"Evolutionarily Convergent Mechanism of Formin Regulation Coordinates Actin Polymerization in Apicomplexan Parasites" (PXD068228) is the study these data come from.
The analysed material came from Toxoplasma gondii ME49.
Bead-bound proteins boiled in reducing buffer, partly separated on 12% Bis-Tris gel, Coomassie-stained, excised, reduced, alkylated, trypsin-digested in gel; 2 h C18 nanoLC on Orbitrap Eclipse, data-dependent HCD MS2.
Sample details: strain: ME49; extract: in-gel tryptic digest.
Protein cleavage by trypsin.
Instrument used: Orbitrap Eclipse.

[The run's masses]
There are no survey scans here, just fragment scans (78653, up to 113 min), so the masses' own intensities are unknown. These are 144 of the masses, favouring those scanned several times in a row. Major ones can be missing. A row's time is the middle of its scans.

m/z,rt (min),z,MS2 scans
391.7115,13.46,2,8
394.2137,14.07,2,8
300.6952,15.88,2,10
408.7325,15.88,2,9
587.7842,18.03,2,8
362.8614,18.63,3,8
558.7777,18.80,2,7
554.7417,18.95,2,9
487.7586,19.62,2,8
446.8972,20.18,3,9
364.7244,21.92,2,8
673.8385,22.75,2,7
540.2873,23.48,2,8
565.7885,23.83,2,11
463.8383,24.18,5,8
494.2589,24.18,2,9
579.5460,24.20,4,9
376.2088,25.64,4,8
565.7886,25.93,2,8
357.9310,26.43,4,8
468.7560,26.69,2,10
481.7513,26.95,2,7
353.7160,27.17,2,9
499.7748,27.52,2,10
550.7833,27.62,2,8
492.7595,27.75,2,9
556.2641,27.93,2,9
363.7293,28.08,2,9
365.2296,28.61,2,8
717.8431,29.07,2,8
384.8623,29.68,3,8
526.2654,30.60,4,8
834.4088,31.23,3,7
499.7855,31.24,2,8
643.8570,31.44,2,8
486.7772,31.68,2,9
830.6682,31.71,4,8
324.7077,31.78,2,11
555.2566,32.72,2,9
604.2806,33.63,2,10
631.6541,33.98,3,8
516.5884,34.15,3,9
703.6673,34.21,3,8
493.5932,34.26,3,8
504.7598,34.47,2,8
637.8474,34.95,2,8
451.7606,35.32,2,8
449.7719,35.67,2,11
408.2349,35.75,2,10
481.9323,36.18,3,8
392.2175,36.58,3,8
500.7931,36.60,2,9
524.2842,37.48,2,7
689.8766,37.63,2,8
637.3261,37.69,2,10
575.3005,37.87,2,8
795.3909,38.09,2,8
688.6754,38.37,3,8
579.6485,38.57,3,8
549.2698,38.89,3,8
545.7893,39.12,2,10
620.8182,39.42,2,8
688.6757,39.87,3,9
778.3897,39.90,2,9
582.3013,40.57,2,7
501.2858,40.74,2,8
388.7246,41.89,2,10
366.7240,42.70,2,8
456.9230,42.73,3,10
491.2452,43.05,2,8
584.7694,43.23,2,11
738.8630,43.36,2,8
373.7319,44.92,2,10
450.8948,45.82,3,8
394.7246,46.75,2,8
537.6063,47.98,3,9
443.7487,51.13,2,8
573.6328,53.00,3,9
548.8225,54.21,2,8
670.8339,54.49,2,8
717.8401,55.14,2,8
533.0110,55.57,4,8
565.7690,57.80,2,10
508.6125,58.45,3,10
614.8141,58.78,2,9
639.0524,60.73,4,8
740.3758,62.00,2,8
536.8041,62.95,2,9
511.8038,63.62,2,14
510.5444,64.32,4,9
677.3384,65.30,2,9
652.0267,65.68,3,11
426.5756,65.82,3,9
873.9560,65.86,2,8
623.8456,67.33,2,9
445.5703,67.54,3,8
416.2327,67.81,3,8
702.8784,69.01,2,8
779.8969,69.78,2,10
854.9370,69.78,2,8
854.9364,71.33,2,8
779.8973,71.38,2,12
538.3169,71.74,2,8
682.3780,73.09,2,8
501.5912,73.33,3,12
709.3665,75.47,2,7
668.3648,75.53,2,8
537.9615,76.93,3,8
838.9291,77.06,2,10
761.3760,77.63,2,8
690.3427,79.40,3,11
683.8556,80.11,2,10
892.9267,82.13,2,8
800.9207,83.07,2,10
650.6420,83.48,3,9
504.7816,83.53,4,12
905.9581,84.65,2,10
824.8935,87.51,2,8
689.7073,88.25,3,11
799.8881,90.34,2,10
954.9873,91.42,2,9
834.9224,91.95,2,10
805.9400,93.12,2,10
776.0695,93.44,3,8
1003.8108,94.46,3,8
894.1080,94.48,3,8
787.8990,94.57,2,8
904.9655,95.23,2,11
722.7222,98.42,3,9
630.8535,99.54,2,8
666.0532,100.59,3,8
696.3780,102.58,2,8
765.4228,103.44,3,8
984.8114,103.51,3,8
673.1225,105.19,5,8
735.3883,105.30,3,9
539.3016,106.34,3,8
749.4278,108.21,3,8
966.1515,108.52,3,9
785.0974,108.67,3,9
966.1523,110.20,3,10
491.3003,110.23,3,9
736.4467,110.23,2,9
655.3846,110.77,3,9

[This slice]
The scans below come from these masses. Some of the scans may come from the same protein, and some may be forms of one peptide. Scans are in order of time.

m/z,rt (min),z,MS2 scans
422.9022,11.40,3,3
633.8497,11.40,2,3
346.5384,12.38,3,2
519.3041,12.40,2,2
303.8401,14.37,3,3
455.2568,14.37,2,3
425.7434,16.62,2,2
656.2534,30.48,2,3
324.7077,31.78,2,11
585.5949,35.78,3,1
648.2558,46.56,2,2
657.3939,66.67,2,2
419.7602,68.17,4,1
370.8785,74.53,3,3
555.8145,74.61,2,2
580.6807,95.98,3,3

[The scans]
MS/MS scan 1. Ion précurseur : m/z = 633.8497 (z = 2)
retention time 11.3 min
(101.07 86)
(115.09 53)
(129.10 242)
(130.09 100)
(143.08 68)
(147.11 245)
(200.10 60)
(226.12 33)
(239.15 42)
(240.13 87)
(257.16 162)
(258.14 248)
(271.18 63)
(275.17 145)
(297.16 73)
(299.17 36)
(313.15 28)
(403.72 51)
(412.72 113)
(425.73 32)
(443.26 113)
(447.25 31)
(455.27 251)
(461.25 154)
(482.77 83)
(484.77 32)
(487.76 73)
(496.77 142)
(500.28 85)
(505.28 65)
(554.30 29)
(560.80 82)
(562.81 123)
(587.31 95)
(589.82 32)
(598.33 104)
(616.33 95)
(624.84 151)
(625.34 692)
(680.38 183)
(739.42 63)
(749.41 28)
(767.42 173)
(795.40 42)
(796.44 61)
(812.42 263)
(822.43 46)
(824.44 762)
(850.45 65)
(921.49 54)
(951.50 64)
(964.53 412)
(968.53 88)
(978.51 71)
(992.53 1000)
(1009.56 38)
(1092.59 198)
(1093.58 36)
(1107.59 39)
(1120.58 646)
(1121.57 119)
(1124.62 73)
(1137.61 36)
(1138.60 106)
Hits: {"AAGVRPQSGPAQK": 0.99}
From: Ribosomal protein RPL24 (RPL24, S8GPP3)
Annotation:
147.11,y1
275.17,y2
443.26,y4
500.28,y5
587.31,y6
812.42,y8
968.53,y9
484.77,y9++
1124.62,y11
562.81,y11++
598.33,y12++
143.08,b2
200.10,b3
299.17,b4
455.27,b5
680.38,b7
767.42,b8
824.44,b9
412.72,b9++
921.49,b10
461.25,b10++
992.53,b11
496.77,b11++
1120.58,b12
560.80,b12++
129.10,y1-H2O
130.09,y1-NH3
257.16,y2-H2O
258.14,y2-NH3
795.40,y8-NH3
951.50,y9-NH3
1107.59,y11-NH3
554.30,y11-NH3++
589.82,y12-NH3++
749.41,b8-H2O
403.72,b9-H2O++
487.76,b11-H2O++
115.09,a2
271.18,a4
739.42,a8
796.44,a9
964.53,a11
1092.59,a12
624.84,precursor-H2O++
625.34,precursor-NH3++
226.12,internal PQ
297.16,internal PAQ
313.15,internal PQS
101.07,immonium Q

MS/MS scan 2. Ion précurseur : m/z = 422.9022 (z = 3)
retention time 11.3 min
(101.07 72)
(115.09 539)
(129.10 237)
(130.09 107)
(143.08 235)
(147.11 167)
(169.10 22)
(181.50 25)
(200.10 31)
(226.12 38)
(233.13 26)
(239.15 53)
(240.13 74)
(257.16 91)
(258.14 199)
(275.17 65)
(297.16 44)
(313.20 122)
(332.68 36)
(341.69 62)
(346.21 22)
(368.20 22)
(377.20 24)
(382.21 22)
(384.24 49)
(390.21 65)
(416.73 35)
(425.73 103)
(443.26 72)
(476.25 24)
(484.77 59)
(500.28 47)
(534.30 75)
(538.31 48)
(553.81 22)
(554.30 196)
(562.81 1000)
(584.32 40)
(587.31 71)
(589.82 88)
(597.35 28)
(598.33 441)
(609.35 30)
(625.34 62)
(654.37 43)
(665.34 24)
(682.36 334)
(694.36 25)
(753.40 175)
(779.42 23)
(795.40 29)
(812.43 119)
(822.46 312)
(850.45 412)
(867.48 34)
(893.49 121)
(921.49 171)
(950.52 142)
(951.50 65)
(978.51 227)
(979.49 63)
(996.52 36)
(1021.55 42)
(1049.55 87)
Same neutral mass as scan 1, in a different charge state and at about the same time. Shared peaks include scan 1's y2, y4, y5, y6, y8, y9++, y11++ and y12++.
Hits: {"AAGVRPQSGPAQK": 0.99}
From: Ribosomal protein RPL24 (RPL24, S8GPP3)
Annotation:
147.11,y1
275.17,y2
346.21,y3
443.26,y4
500.28,y5
587.31,y6
812.43,y8
484.77,y9++
534.30,y10++
562.81,y11++
598.33,y12++
143.08,b2
200.10,b3
921.49,b10
129.10,y1-H2O
130.09,y1-NH3
257.16,y2-H2O
258.14,y2-NH3
795.40,y8-NH3
950.52,y9-H2O
951.50,y9-NH3
476.25,y9-NH3++
553.81,y11-H2O++
554.30,y11-NH3++
589.82,y12-NH3++
115.09,a2
893.49,a10
169.10,internal PA
226.12,internal PQ
297.16,internal PAQ
313.20,internal GVR
384.24,internal AGVR
101.07,immonium Q

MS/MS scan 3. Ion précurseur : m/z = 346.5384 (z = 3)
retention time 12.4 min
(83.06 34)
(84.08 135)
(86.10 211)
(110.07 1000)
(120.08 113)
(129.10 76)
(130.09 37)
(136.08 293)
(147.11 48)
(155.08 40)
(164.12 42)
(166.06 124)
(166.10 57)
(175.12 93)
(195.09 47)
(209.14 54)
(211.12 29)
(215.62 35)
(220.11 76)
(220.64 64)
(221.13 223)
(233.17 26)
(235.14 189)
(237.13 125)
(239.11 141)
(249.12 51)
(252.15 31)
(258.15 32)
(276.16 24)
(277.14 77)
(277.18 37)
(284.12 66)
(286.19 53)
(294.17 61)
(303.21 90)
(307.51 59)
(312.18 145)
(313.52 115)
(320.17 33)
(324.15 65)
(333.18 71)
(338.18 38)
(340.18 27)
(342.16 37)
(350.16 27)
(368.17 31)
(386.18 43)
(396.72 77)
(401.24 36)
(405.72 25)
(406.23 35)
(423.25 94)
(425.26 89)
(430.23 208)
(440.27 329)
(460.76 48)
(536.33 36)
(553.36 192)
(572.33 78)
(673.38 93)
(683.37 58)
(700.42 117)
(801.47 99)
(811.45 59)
Hits: {"VHTFIHRK": 0.99}
From: Ribosomal protein RPL24 (RPL24, S8GPP3)
Annotation:
147.11,y1
303.21,y2
440.27,y3
220.64,y3++
553.36,y4
277.18,y4++
700.42,y5
801.47,y6
401.24,y6++
313.52,y7+++
237.13,b2
338.18,b3
129.10,y1-H2O
130.09,y1-NH3
286.19,y2-NH3
423.25,y3-NH3
536.33,y4-NH3
460.76,y7-H2O++
320.17,b3-H2O
209.14,a2
211.12,internal HT-CO
221.13,internal TF-CO
239.11,internal HT
249.12,internal TF
294.17,internal HR
368.17,internal HTF-H2O
386.18,internal HTF
84.08,immonium K-NH3
86.10,immonium L/I
110.07,immonium H
120.08,immonium F

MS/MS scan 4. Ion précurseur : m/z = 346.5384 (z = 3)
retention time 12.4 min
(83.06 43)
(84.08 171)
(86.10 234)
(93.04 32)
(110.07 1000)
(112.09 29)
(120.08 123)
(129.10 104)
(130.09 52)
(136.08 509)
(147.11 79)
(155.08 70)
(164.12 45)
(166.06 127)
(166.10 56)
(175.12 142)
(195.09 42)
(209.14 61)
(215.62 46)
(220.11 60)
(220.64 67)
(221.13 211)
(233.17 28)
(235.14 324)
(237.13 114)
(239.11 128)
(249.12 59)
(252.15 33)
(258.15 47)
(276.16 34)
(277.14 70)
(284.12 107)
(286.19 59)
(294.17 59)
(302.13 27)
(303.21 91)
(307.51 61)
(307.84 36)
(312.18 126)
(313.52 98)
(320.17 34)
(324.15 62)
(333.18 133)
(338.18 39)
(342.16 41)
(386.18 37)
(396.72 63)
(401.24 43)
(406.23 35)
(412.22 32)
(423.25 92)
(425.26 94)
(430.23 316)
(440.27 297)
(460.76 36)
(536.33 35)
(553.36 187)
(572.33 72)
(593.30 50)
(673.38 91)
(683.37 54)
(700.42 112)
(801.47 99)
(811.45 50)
The same precursor as scan 3 and at about the same time. The peaks in common include scan 3's y2, y3, y3++, y4, y5, y6, y6++ and y7+++.
Hits: {"VHTFIHRK": 0.99}
From: Ribosomal protein RPL24 (RPL24, S8GPP3)
Annotation:
147.11,y1
303.21,y2
440.27,y3
220.64,y3++
553.36,y4
700.42,y5
801.47,y6
401.24,y6++
313.52,y7+++
237.13,b2
338.18,b3
129.10,y1-H2O
130.09,y1-NH3
286.19,y2-NH3
423.25,y3-NH3
536.33,y4-NH3
460.76,y7-H2O++
320.17,b3-H2O
209.14,a2
221.13,internal TF-CO
239.11,internal HT
249.12,internal TF
294.17,internal HR
386.18,internal HTF
84.08,immonium K-NH3
86.10,immonium L/I
110.07,immonium H
112.09,immonium R-NH3
120.08,immonium F

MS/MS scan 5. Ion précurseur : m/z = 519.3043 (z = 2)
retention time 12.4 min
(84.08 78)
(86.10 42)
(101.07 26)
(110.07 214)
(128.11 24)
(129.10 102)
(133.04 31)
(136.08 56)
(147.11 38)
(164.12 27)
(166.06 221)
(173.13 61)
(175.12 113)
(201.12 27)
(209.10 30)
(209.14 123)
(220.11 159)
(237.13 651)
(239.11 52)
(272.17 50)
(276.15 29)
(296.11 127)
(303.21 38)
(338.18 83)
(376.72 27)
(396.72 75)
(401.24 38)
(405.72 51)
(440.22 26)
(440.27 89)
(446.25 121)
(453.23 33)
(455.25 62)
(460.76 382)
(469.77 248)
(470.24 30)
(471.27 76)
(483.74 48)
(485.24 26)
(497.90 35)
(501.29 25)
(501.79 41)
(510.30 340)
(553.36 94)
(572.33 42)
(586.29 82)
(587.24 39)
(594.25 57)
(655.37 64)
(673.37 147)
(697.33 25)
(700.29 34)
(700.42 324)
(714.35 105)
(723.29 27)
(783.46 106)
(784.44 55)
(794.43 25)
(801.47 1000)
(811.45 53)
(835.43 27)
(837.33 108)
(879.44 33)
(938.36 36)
Same neutral mass as scan 3, in a different charge state and at about the same time. Shared peaks include that scan's b3, y1, y2, y3, y4, y5, y6 and y6++.
Hits: {"VHTFIHRK": 0.99}
From: Ribosomal protein RPL24 (RPL24, S8GPP3)
Annotation:
147.11,y1
303.21,y2
440.27,y3
553.36,y4
700.42,y5
801.47,y6
401.24,y6++
469.77,y7++
237.13,b2
338.18,b3
446.25,b7++
129.10,y1-H2O
783.46,y6-H2O
784.44,y6-NH3
460.76,y7-H2O++
209.14,a2
510.30,precursor-H2O++
239.11,internal HT
84.08,immonium K-NH3
86.10,immonium L/I
110.07,immonium H

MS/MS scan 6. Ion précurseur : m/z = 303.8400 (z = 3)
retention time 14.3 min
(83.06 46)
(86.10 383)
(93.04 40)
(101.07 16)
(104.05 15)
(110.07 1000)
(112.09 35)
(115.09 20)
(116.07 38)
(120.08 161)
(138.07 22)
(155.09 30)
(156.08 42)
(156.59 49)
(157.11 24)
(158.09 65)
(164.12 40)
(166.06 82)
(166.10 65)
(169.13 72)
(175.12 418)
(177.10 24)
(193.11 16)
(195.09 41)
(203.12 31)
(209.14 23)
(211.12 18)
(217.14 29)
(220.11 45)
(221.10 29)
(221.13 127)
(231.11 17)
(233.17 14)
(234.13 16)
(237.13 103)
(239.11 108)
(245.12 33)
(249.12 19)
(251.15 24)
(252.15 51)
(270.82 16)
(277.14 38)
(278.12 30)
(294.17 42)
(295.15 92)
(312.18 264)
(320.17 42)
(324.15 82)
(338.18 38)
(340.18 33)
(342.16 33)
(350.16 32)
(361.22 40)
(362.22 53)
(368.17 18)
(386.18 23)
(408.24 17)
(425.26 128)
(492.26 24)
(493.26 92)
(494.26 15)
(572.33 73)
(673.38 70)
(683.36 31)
Relative to scan 3, this peptide measures about 128.10 Da lighter. Recurring here: scan 3's b2 and b3. Shifted by that mass, divided by the ion's charge: scan 3's y2 to 175.12 (y1 here), y3 to 312.18 (y2 here), y3++ to 156.59 (y2++ here), y4 to 425.26 (y3 here), y5 to 572.33 (y4 here).
Hits: {"VHTFIHR": 0.99}
From: Ribosomal protein RPL24 (RPL24, S8GPP3)
Annotation:
175.12,y1
312.18,y2
156.59,y2++
425.26,y3
572.33,y4
673.38,y5
270.82,y6+++
237.13,b2
338.18,b3
157.11,y1-H2O
158.09,y1-NH3
294.17,y2-H2O
295.15,y2-NH3
408.24,y3-NH3
320.17,b3-H2O
209.14,a2
211.12,internal HT-CO
221.10,internal HT-H2O
221.13,internal TF-CO
231.11,internal TF-H2O
239.11,internal HT
249.12,internal TF
251.15,internal IH
368.17,internal HTF-H2O
386.18,internal HTF
86.10,immonium L/I
110.07,immonium H
112.09,immonium R-NH3
120.08,immonium F

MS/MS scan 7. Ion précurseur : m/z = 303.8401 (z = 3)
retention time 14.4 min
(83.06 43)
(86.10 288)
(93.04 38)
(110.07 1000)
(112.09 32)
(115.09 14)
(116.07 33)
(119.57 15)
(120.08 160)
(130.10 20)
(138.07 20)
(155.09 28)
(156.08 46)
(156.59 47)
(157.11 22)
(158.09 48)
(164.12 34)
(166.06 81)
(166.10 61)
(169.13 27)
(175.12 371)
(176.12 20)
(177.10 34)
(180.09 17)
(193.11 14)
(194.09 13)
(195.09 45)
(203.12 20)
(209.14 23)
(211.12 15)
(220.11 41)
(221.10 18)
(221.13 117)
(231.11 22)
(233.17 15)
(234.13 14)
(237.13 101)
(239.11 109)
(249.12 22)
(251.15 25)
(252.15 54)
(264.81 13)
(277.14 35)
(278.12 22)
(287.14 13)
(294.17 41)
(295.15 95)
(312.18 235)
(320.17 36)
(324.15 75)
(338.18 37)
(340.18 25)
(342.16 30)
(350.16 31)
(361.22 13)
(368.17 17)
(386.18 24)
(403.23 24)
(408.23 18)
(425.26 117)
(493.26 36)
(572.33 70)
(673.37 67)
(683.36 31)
The same precursor as scan 6 and at about the same time. The peaks in common include that scan's b2, b3, y1, y2, y2++, y3, y4 and y5.
Hits: {"VHTFIHR": 0.99}
From: Ribosomal protein RPL24 (RPL24, S8GPP3)
Annotation:
175.12,y1
312.18,y2
156.59,y2++
425.26,y3
572.33,y4
673.37,y5
237.13,b2
338.18,b3
157.11,y1-H2O
158.09,y1-NH3
294.17,y2-H2O
295.15,y2-NH3
408.23,y3-NH3
320.17,b3-H2O
209.14,a2
211.12,internal HT-CO
221.10,internal HT-H2O
221.13,internal TF-CO
231.11,internal TF-H2O
239.11,internal HT
249.12,internal TF
251.15,internal IH
368.17,internal HTF-H2O
386.18,internal HTF
86.10,immonium L/I
110.07,immonium H
112.09,immonium R-NH3
120.08,immonium F
176.12,y1 isotope

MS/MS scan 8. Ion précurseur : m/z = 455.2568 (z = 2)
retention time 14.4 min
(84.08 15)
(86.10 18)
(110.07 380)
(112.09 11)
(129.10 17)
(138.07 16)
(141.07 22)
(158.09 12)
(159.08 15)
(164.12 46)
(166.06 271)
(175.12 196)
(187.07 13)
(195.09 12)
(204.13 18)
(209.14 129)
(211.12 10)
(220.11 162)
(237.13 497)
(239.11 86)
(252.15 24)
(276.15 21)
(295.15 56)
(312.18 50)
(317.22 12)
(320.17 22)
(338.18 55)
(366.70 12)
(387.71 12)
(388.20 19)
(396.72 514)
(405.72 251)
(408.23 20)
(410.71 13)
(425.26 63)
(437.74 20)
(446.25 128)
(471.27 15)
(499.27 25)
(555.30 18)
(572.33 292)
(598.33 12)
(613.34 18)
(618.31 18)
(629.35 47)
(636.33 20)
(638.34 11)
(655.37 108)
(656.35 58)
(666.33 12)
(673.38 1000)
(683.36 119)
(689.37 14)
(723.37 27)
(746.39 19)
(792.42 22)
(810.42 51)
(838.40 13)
The same neutral mass as scan 7, at another charge and at about the same time. The peaks in common include scan 7's b2, b3, y1, y2, y3, y4 and y5.
Hits: {"VHTFIHR": 0.99}
From: Ribosomal protein RPL24 (RPL24, S8GPP3)
Annotation:
175.12,y1
312.18,y2
425.26,y3
572.33,y4
673.38,y5
405.72,y6++
237.13,b2
338.18,b3
158.09,y1-NH3
295.15,y2-NH3
408.23,y3-NH3
555.30,y4-NH3
655.37,y5-H2O
656.35,y5-NH3
792.42,y6-H2O
396.72,y6-H2O++
320.17,b3-H2O
209.14,a2
446.25,precursor-H2O++
211.12,internal HT-CO
239.11,internal HT
499.27,internal HTFI
86.10,immonium L/I
110.07,immonium H
112.09,immonium R-NH3

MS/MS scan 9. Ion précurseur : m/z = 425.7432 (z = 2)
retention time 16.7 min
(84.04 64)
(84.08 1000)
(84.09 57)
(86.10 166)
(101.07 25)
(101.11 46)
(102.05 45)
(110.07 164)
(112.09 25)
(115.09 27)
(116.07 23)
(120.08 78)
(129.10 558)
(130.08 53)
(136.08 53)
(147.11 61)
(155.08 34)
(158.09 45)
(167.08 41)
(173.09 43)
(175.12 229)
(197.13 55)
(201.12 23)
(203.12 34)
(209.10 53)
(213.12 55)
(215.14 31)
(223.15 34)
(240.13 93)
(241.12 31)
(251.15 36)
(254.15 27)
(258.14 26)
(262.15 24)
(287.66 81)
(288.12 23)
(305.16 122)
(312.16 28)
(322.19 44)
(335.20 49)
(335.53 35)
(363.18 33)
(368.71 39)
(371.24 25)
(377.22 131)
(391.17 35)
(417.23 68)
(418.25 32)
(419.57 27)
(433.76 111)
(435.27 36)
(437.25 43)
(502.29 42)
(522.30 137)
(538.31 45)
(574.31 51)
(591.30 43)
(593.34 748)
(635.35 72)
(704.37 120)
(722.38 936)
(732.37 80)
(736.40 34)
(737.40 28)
Hits: {"KEASLFR": 0.99}
From: Ribosomal protein RPL24 (RPL24, S8GPP3)
Annotation:
175.12,y1
322.19,y2
435.27,y3
522.30,y4
593.34,y5
722.38,y6
258.14,b2
158.09,y1-NH3
305.16,y2-NH3
418.25,y3-NH3
704.37,y6-H2O
240.13,b2-H2O
241.12,b2-NH3
312.16,b3-NH3
101.11,a1
417.23,precursor-NH3++
201.12,internal SL
288.12,internal EAS
84.04,immonium E-H2O
84.08,immonium K-NH3
86.10,immonium L/I
102.05,immonium E
112.09,immonium R-NH3
120.08,immonium F

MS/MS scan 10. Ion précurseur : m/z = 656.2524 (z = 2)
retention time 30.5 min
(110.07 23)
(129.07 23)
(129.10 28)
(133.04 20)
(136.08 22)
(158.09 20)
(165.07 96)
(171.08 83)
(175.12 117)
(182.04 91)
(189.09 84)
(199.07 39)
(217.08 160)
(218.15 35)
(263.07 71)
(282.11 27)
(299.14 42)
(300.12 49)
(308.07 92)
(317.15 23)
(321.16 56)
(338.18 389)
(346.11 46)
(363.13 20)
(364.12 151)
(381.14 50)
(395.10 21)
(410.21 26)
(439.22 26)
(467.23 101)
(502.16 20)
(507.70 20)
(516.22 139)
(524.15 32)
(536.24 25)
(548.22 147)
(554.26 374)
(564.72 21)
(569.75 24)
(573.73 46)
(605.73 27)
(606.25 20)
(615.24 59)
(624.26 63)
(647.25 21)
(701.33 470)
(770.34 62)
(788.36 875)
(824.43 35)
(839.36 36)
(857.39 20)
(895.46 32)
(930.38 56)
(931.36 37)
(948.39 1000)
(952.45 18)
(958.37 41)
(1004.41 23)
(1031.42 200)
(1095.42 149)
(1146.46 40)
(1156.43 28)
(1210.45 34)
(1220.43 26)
Hits: {"TDM[+15.9949]C[+57.0215]SFSEYR": 0.99}
From: Ribosomal protein RPL24 (RPL24, S8GPP3)
Annotation:
175.12,y1
338.18,y2
467.23,y3
554.26,y4
701.33,y5
788.36,y6
948.39,y7
1095.42,y8
548.22,y8++
1210.45,y9
605.73,y9++
217.08,b2
364.12,b3
524.15,b4
158.09,y1-NH3
321.16,y2-NH3
536.24,y4-H2O
770.34,y6-H2O
930.38,y7-H2O
931.36,y7-NH3
1031.42,y8-CH4SO
516.22,y8-CH4SO++
1146.46,y9-CH4SO
573.73,y9-CH4SO++
199.07,b2-H2O
300.12,b3-CH4SO
346.11,b3-H2O
189.09,a2
624.26,precursor-CH4SO++
647.25,precursor-H2O++
263.07,internal DM[+15.9949]
308.07,internal M[+15.9949]C[+57.0215]
395.10,internal M[+15.9949]C[+57.0215]S
133.04,immonium C(cam)
136.08,immonium Y

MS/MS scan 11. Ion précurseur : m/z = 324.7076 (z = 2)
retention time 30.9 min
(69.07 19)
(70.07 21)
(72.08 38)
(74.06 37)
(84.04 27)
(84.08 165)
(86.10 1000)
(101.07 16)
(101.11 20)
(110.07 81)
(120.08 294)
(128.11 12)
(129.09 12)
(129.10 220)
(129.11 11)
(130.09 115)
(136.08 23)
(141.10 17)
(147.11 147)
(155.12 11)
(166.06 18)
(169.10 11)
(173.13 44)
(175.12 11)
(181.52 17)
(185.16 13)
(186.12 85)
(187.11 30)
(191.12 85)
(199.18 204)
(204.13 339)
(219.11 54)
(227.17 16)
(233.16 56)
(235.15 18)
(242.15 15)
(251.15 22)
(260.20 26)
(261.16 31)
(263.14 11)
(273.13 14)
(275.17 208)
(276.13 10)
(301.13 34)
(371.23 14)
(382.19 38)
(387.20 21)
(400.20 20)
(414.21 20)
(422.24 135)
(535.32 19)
Hits: no peptide assigned

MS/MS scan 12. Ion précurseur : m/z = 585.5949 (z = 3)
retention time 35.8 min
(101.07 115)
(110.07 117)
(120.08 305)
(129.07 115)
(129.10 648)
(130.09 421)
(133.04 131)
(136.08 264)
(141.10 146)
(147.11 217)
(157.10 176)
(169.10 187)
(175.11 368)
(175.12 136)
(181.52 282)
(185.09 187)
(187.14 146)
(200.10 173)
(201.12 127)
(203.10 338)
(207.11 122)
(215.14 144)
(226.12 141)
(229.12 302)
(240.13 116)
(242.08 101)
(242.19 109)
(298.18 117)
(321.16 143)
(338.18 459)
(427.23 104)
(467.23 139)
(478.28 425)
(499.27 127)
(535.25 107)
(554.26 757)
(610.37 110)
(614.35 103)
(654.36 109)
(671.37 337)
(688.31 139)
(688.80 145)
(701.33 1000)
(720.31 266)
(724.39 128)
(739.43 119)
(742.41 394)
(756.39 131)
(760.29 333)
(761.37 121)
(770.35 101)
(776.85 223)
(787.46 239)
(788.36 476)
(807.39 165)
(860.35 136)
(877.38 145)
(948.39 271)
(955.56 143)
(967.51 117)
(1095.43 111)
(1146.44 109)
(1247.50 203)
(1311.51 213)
Against scan 10, this peptide measures about 443.27 Da heavier. Recurring here: scan 10's y1, y2, y3, y4, y5, y6, y7 and y8. Shifted by that mass: that scan's b3 to 807.39 (b7 here).
Hits: {"TTIKTDM[+15.9949]C[+57.0215]SFSEYR": 0.99}
From: Ribosomal protein RPL24 (RPL24, S8GPP3)
Annotation:
175.12,y1
338.18,y2
467.23,y3
554.26,y4
701.33,y5
788.36,y6
948.39,y7
1095.43,y8
1311.51,y10
720.31,y11++
776.85,y12++
203.10,b2
807.39,b7
321.16,y2-NH3
770.35,y6-H2O
1247.50,y10-CH4SO
688.31,y11-CH4SO++
185.09,b2-H2O
298.18,b3-H2O
175.11,a2
187.14,internal TI-CO
215.14,internal TI
242.19,internal IK
120.08,immonium F
133.04,immonium C(cam)
136.08,immonium Y
688.80,y11-CH4SO++ isotope

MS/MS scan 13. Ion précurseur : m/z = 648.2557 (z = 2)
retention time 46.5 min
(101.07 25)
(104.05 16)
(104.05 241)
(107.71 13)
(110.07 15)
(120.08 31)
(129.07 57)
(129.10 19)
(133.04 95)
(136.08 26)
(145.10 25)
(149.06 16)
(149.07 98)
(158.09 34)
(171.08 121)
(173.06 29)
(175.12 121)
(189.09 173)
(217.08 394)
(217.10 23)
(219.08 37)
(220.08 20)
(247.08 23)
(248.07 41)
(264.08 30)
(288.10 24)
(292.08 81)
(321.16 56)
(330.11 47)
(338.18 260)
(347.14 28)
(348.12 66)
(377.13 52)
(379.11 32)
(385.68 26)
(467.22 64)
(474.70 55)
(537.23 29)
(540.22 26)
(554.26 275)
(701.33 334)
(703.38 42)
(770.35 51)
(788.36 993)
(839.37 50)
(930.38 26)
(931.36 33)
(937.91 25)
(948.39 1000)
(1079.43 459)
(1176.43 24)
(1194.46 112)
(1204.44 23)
Compared with scan 10, this peptide measures about 15.99 Da lighter. Shared peaks include that scan's b2, y1, y2, y3, y4, y5, y6 and y7. Moved by the same mass, divided by the ion's charge: that scan's b3 to 348.12, y8 to 1079.43, y8++ to 540.22, y9 to 1194.46.
Hits: {"TDMC[+57.0215]SFSEYR": 0.99}
From: Ribosomal protein RPL24 (RPL24, S8GPP3)
Annotation:
175.12,y1
338.18,y2
467.22,y3
554.26,y4
701.33,y5
788.36,y6
948.39,y7
474.70,y7++
1079.43,y8
540.22,y8++
1194.46,y9
217.08,b2
348.12,b3
158.09,y1-NH3
321.16,y2-NH3
537.23,y4-NH3
770.35,y6-H2O
385.68,y6-H2O++
930.38,y7-H2O
931.36,y7-NH3
330.11,b3-H2O
189.09,a2
219.08,internal DM-CO
220.08,internal C[+57.0215]S-CO
247.08,internal DM
248.07,internal C[+57.0215]S
264.08,internal MC[+57.0215]-CO
292.08,internal MC[+57.0215]
379.11,internal MC[+57.0215]S
104.05,immonium M
120.08,immonium F
133.04,immonium C(cam)
136.08,immonium Y

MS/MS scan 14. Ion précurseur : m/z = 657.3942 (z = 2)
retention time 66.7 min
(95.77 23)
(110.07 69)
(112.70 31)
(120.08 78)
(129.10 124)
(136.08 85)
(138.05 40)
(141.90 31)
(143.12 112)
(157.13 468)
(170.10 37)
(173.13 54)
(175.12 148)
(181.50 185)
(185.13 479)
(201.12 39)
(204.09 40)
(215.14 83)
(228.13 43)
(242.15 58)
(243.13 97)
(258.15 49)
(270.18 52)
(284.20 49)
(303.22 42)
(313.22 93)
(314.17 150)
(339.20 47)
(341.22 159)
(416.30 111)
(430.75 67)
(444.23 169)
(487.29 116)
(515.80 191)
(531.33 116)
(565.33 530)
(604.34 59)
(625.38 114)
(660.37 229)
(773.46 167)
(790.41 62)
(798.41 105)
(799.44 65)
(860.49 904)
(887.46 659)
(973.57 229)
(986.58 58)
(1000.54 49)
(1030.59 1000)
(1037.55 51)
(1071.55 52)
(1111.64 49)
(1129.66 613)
Hits: {"AIVGLSLEDIKR": 0.99}
From: Ribosomal protein RPL24 (RPL24, S8GPP3)
Annotation:
175.12,y1
303.22,y2
416.30,y3
531.33,y4
660.37,y5
773.46,y6
860.49,y7
430.75,y7++
973.57,y8
487.29,y8++
1030.59,y9
515.80,y9++
1129.66,y10
565.33,y10++
185.13,b2
284.20,b3
341.22,b4
1111.64,y10-H2O
157.13,a2
313.22,a4
173.13,internal LS-CO
201.12,internal LS
215.14,internal LE-CO
243.13,internal LE
258.15,internal GLS
270.18,internal IVG

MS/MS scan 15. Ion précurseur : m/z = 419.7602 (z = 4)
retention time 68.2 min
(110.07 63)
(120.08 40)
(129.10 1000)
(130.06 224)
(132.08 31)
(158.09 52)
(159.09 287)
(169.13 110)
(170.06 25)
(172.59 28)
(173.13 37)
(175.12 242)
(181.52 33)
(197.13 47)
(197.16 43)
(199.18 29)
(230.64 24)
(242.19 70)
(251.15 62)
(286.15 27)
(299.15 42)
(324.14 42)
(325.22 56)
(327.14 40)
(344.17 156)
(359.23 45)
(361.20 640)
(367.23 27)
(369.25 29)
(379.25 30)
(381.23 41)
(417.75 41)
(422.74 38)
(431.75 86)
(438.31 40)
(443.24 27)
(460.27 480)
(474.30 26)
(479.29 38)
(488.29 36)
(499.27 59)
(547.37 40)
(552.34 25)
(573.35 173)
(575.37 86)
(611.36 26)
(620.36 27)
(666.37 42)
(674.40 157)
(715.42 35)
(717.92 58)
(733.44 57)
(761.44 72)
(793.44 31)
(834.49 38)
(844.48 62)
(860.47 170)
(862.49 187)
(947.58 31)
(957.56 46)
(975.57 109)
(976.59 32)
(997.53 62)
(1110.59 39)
Hits: {"IKPVKLHWTLVWR": 0.98}
From: Ribosomal protein RPL24 (RPL24, S8GPP3)
Annotation:
175.12,y1
361.20,y2
460.27,y3
230.64,y3++
573.35,y4
674.40,y5
860.47,y6
997.53,y7
499.27,y7++
717.92,y11++
242.19,b2
438.31,b4
552.34,b9++
158.09,y1-NH3
344.17,y2-NH3
172.59,y2-NH3++
443.24,y3-NH3
169.13,internal PV-CO
197.13,internal PV
251.15,internal LH
286.15,internal VW
324.14,internal HW
325.22,internal KPV
379.25,internal KLH
575.37,internal PVKLH
761.44,internal PVKLHW
110.07,immonium H
159.09,immonium W

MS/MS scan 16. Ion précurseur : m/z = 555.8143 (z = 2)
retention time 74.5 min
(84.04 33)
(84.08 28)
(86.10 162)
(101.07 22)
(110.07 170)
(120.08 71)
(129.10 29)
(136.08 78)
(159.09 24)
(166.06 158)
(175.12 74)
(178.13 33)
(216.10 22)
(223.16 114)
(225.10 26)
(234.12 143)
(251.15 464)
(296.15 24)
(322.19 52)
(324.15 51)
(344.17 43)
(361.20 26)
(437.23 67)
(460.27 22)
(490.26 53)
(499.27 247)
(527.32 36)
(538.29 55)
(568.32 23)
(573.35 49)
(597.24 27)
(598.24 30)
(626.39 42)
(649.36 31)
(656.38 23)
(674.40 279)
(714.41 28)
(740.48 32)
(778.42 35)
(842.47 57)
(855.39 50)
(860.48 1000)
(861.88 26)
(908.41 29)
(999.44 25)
Compared with scan 15, this peptide measures about 565.40 Da lighter. Recurring here: scan 15's y1, y2, y3, y4, y5, y6 and y7++.
Hits: {"LHWTLVWR": 0.99}
From: Ribosomal protein RPL24 (RPL24, S8GPP3)
Annotation:
175.12,y1
361.20,y2
460.27,y3
573.35,y4
674.40,y5
860.48,y6
499.27,y7++
251.15,b2
437.23,b3
344.17,y2-NH3
842.47,y6-H2O
490.26,y7-H2O++
223.16,a2
296.15,internal HW-CO
324.15,internal HW
86.10,immonium L/I
110.07,immonium H
159.09,immonium W

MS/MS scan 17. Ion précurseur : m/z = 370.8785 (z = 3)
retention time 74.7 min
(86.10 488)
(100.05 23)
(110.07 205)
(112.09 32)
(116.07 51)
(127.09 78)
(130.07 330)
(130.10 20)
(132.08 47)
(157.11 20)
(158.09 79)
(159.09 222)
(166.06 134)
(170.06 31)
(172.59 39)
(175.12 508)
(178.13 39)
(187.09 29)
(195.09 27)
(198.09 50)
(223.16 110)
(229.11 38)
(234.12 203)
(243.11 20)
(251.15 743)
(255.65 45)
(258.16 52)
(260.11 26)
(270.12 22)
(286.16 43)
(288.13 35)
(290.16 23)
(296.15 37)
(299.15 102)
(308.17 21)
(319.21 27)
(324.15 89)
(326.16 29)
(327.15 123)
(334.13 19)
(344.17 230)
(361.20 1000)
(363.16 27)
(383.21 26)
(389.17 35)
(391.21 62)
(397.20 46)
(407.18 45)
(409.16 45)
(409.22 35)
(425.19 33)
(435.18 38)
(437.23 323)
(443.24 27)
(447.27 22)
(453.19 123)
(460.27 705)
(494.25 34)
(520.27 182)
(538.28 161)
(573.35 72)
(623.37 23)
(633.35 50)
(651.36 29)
Same neutral mass as scan 16, in a different charge state and at about the same time. Shared peaks include that scan's b2, b3, y1, y2, y3 and y4.
Hits: {"LHWTLVWR": 0.99}
From: Ribosomal protein RPL24 (RPL24, S8GPP3)
Annotation:
175.12,y1
361.20,y2
460.27,y3
573.35,y4
251.15,b2
437.23,b3
538.28,b4
651.36,b5
157.11,y1-H2O
158.09,y1-NH3
344.17,y2-NH3
172.59,y2-NH3++
443.24,y3-NH3
520.27,b4-H2O
633.35,b5-H2O
223.16,a2
623.37,a5
258.16,internal VW-CO
270.12,internal WT-H2O
286.16,internal VW
288.13,internal WT
296.15,internal HW-CO
324.15,internal HW
407.18,internal HWT-H2O
425.19,internal HWT
86.10,immonium L/I
110.07,immonium H
112.09,immonium R-NH3
159.09,immonium W

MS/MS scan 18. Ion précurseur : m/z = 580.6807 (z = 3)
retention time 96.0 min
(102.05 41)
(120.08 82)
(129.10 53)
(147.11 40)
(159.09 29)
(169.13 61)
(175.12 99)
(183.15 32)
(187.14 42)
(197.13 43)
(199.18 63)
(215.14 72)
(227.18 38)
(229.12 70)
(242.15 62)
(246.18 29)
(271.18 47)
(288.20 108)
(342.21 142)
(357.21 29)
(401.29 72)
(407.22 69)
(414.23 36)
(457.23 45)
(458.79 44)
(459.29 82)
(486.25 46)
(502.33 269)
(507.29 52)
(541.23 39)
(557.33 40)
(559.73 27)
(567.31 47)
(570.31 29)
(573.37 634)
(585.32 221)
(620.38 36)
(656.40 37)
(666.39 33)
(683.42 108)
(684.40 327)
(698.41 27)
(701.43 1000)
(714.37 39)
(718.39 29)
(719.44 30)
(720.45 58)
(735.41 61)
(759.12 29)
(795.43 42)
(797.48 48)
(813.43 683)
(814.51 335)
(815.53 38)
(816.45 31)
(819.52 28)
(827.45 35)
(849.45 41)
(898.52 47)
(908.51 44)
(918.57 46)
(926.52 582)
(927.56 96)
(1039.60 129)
Hits: unknown

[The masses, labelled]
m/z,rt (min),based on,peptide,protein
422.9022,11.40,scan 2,AAGVRPQSGPAQK,RPL24
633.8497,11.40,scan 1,AAGVRPQSGPAQK,RPL24
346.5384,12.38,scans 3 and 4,VHTFIHRK,RPL24
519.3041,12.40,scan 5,VHTFIHRK,RPL24
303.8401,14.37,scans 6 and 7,VHTFIHR,RPL24
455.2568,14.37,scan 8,VHTFIHR,RPL24
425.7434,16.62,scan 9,KEASLFR,RPL24
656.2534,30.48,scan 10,TDM[+15.9949]C[+57.0215]SFSEYR,RPL24
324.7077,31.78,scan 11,not assigned,-
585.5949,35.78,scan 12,TTIKTDM[+15.9949]C[+57.0215]SFSEYR,RPL24
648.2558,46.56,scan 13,TDMC[+57.0215]SFSEYR,RPL24
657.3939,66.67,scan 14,AIVGLSLEDIKR,RPL24
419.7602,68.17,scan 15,IKPVKLHWTLVWR,RPL24
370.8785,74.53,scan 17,LHWTLVWR,RPL24
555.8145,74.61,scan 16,LHWTLVWR,RPL24
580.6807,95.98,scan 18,not assigned,-

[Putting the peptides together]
- Scans 1, 2, 3, 4, 5, 6, 7, 8, 9, 10, 12, 13, 14, 15, 16 and 17: 9 peptides of Ribosomal protein RPL24 (RPL24, S8GPP3). These scans cover residues 142-155, 171-184, 187-199, 225-236 and 264-276 of its 291 residues.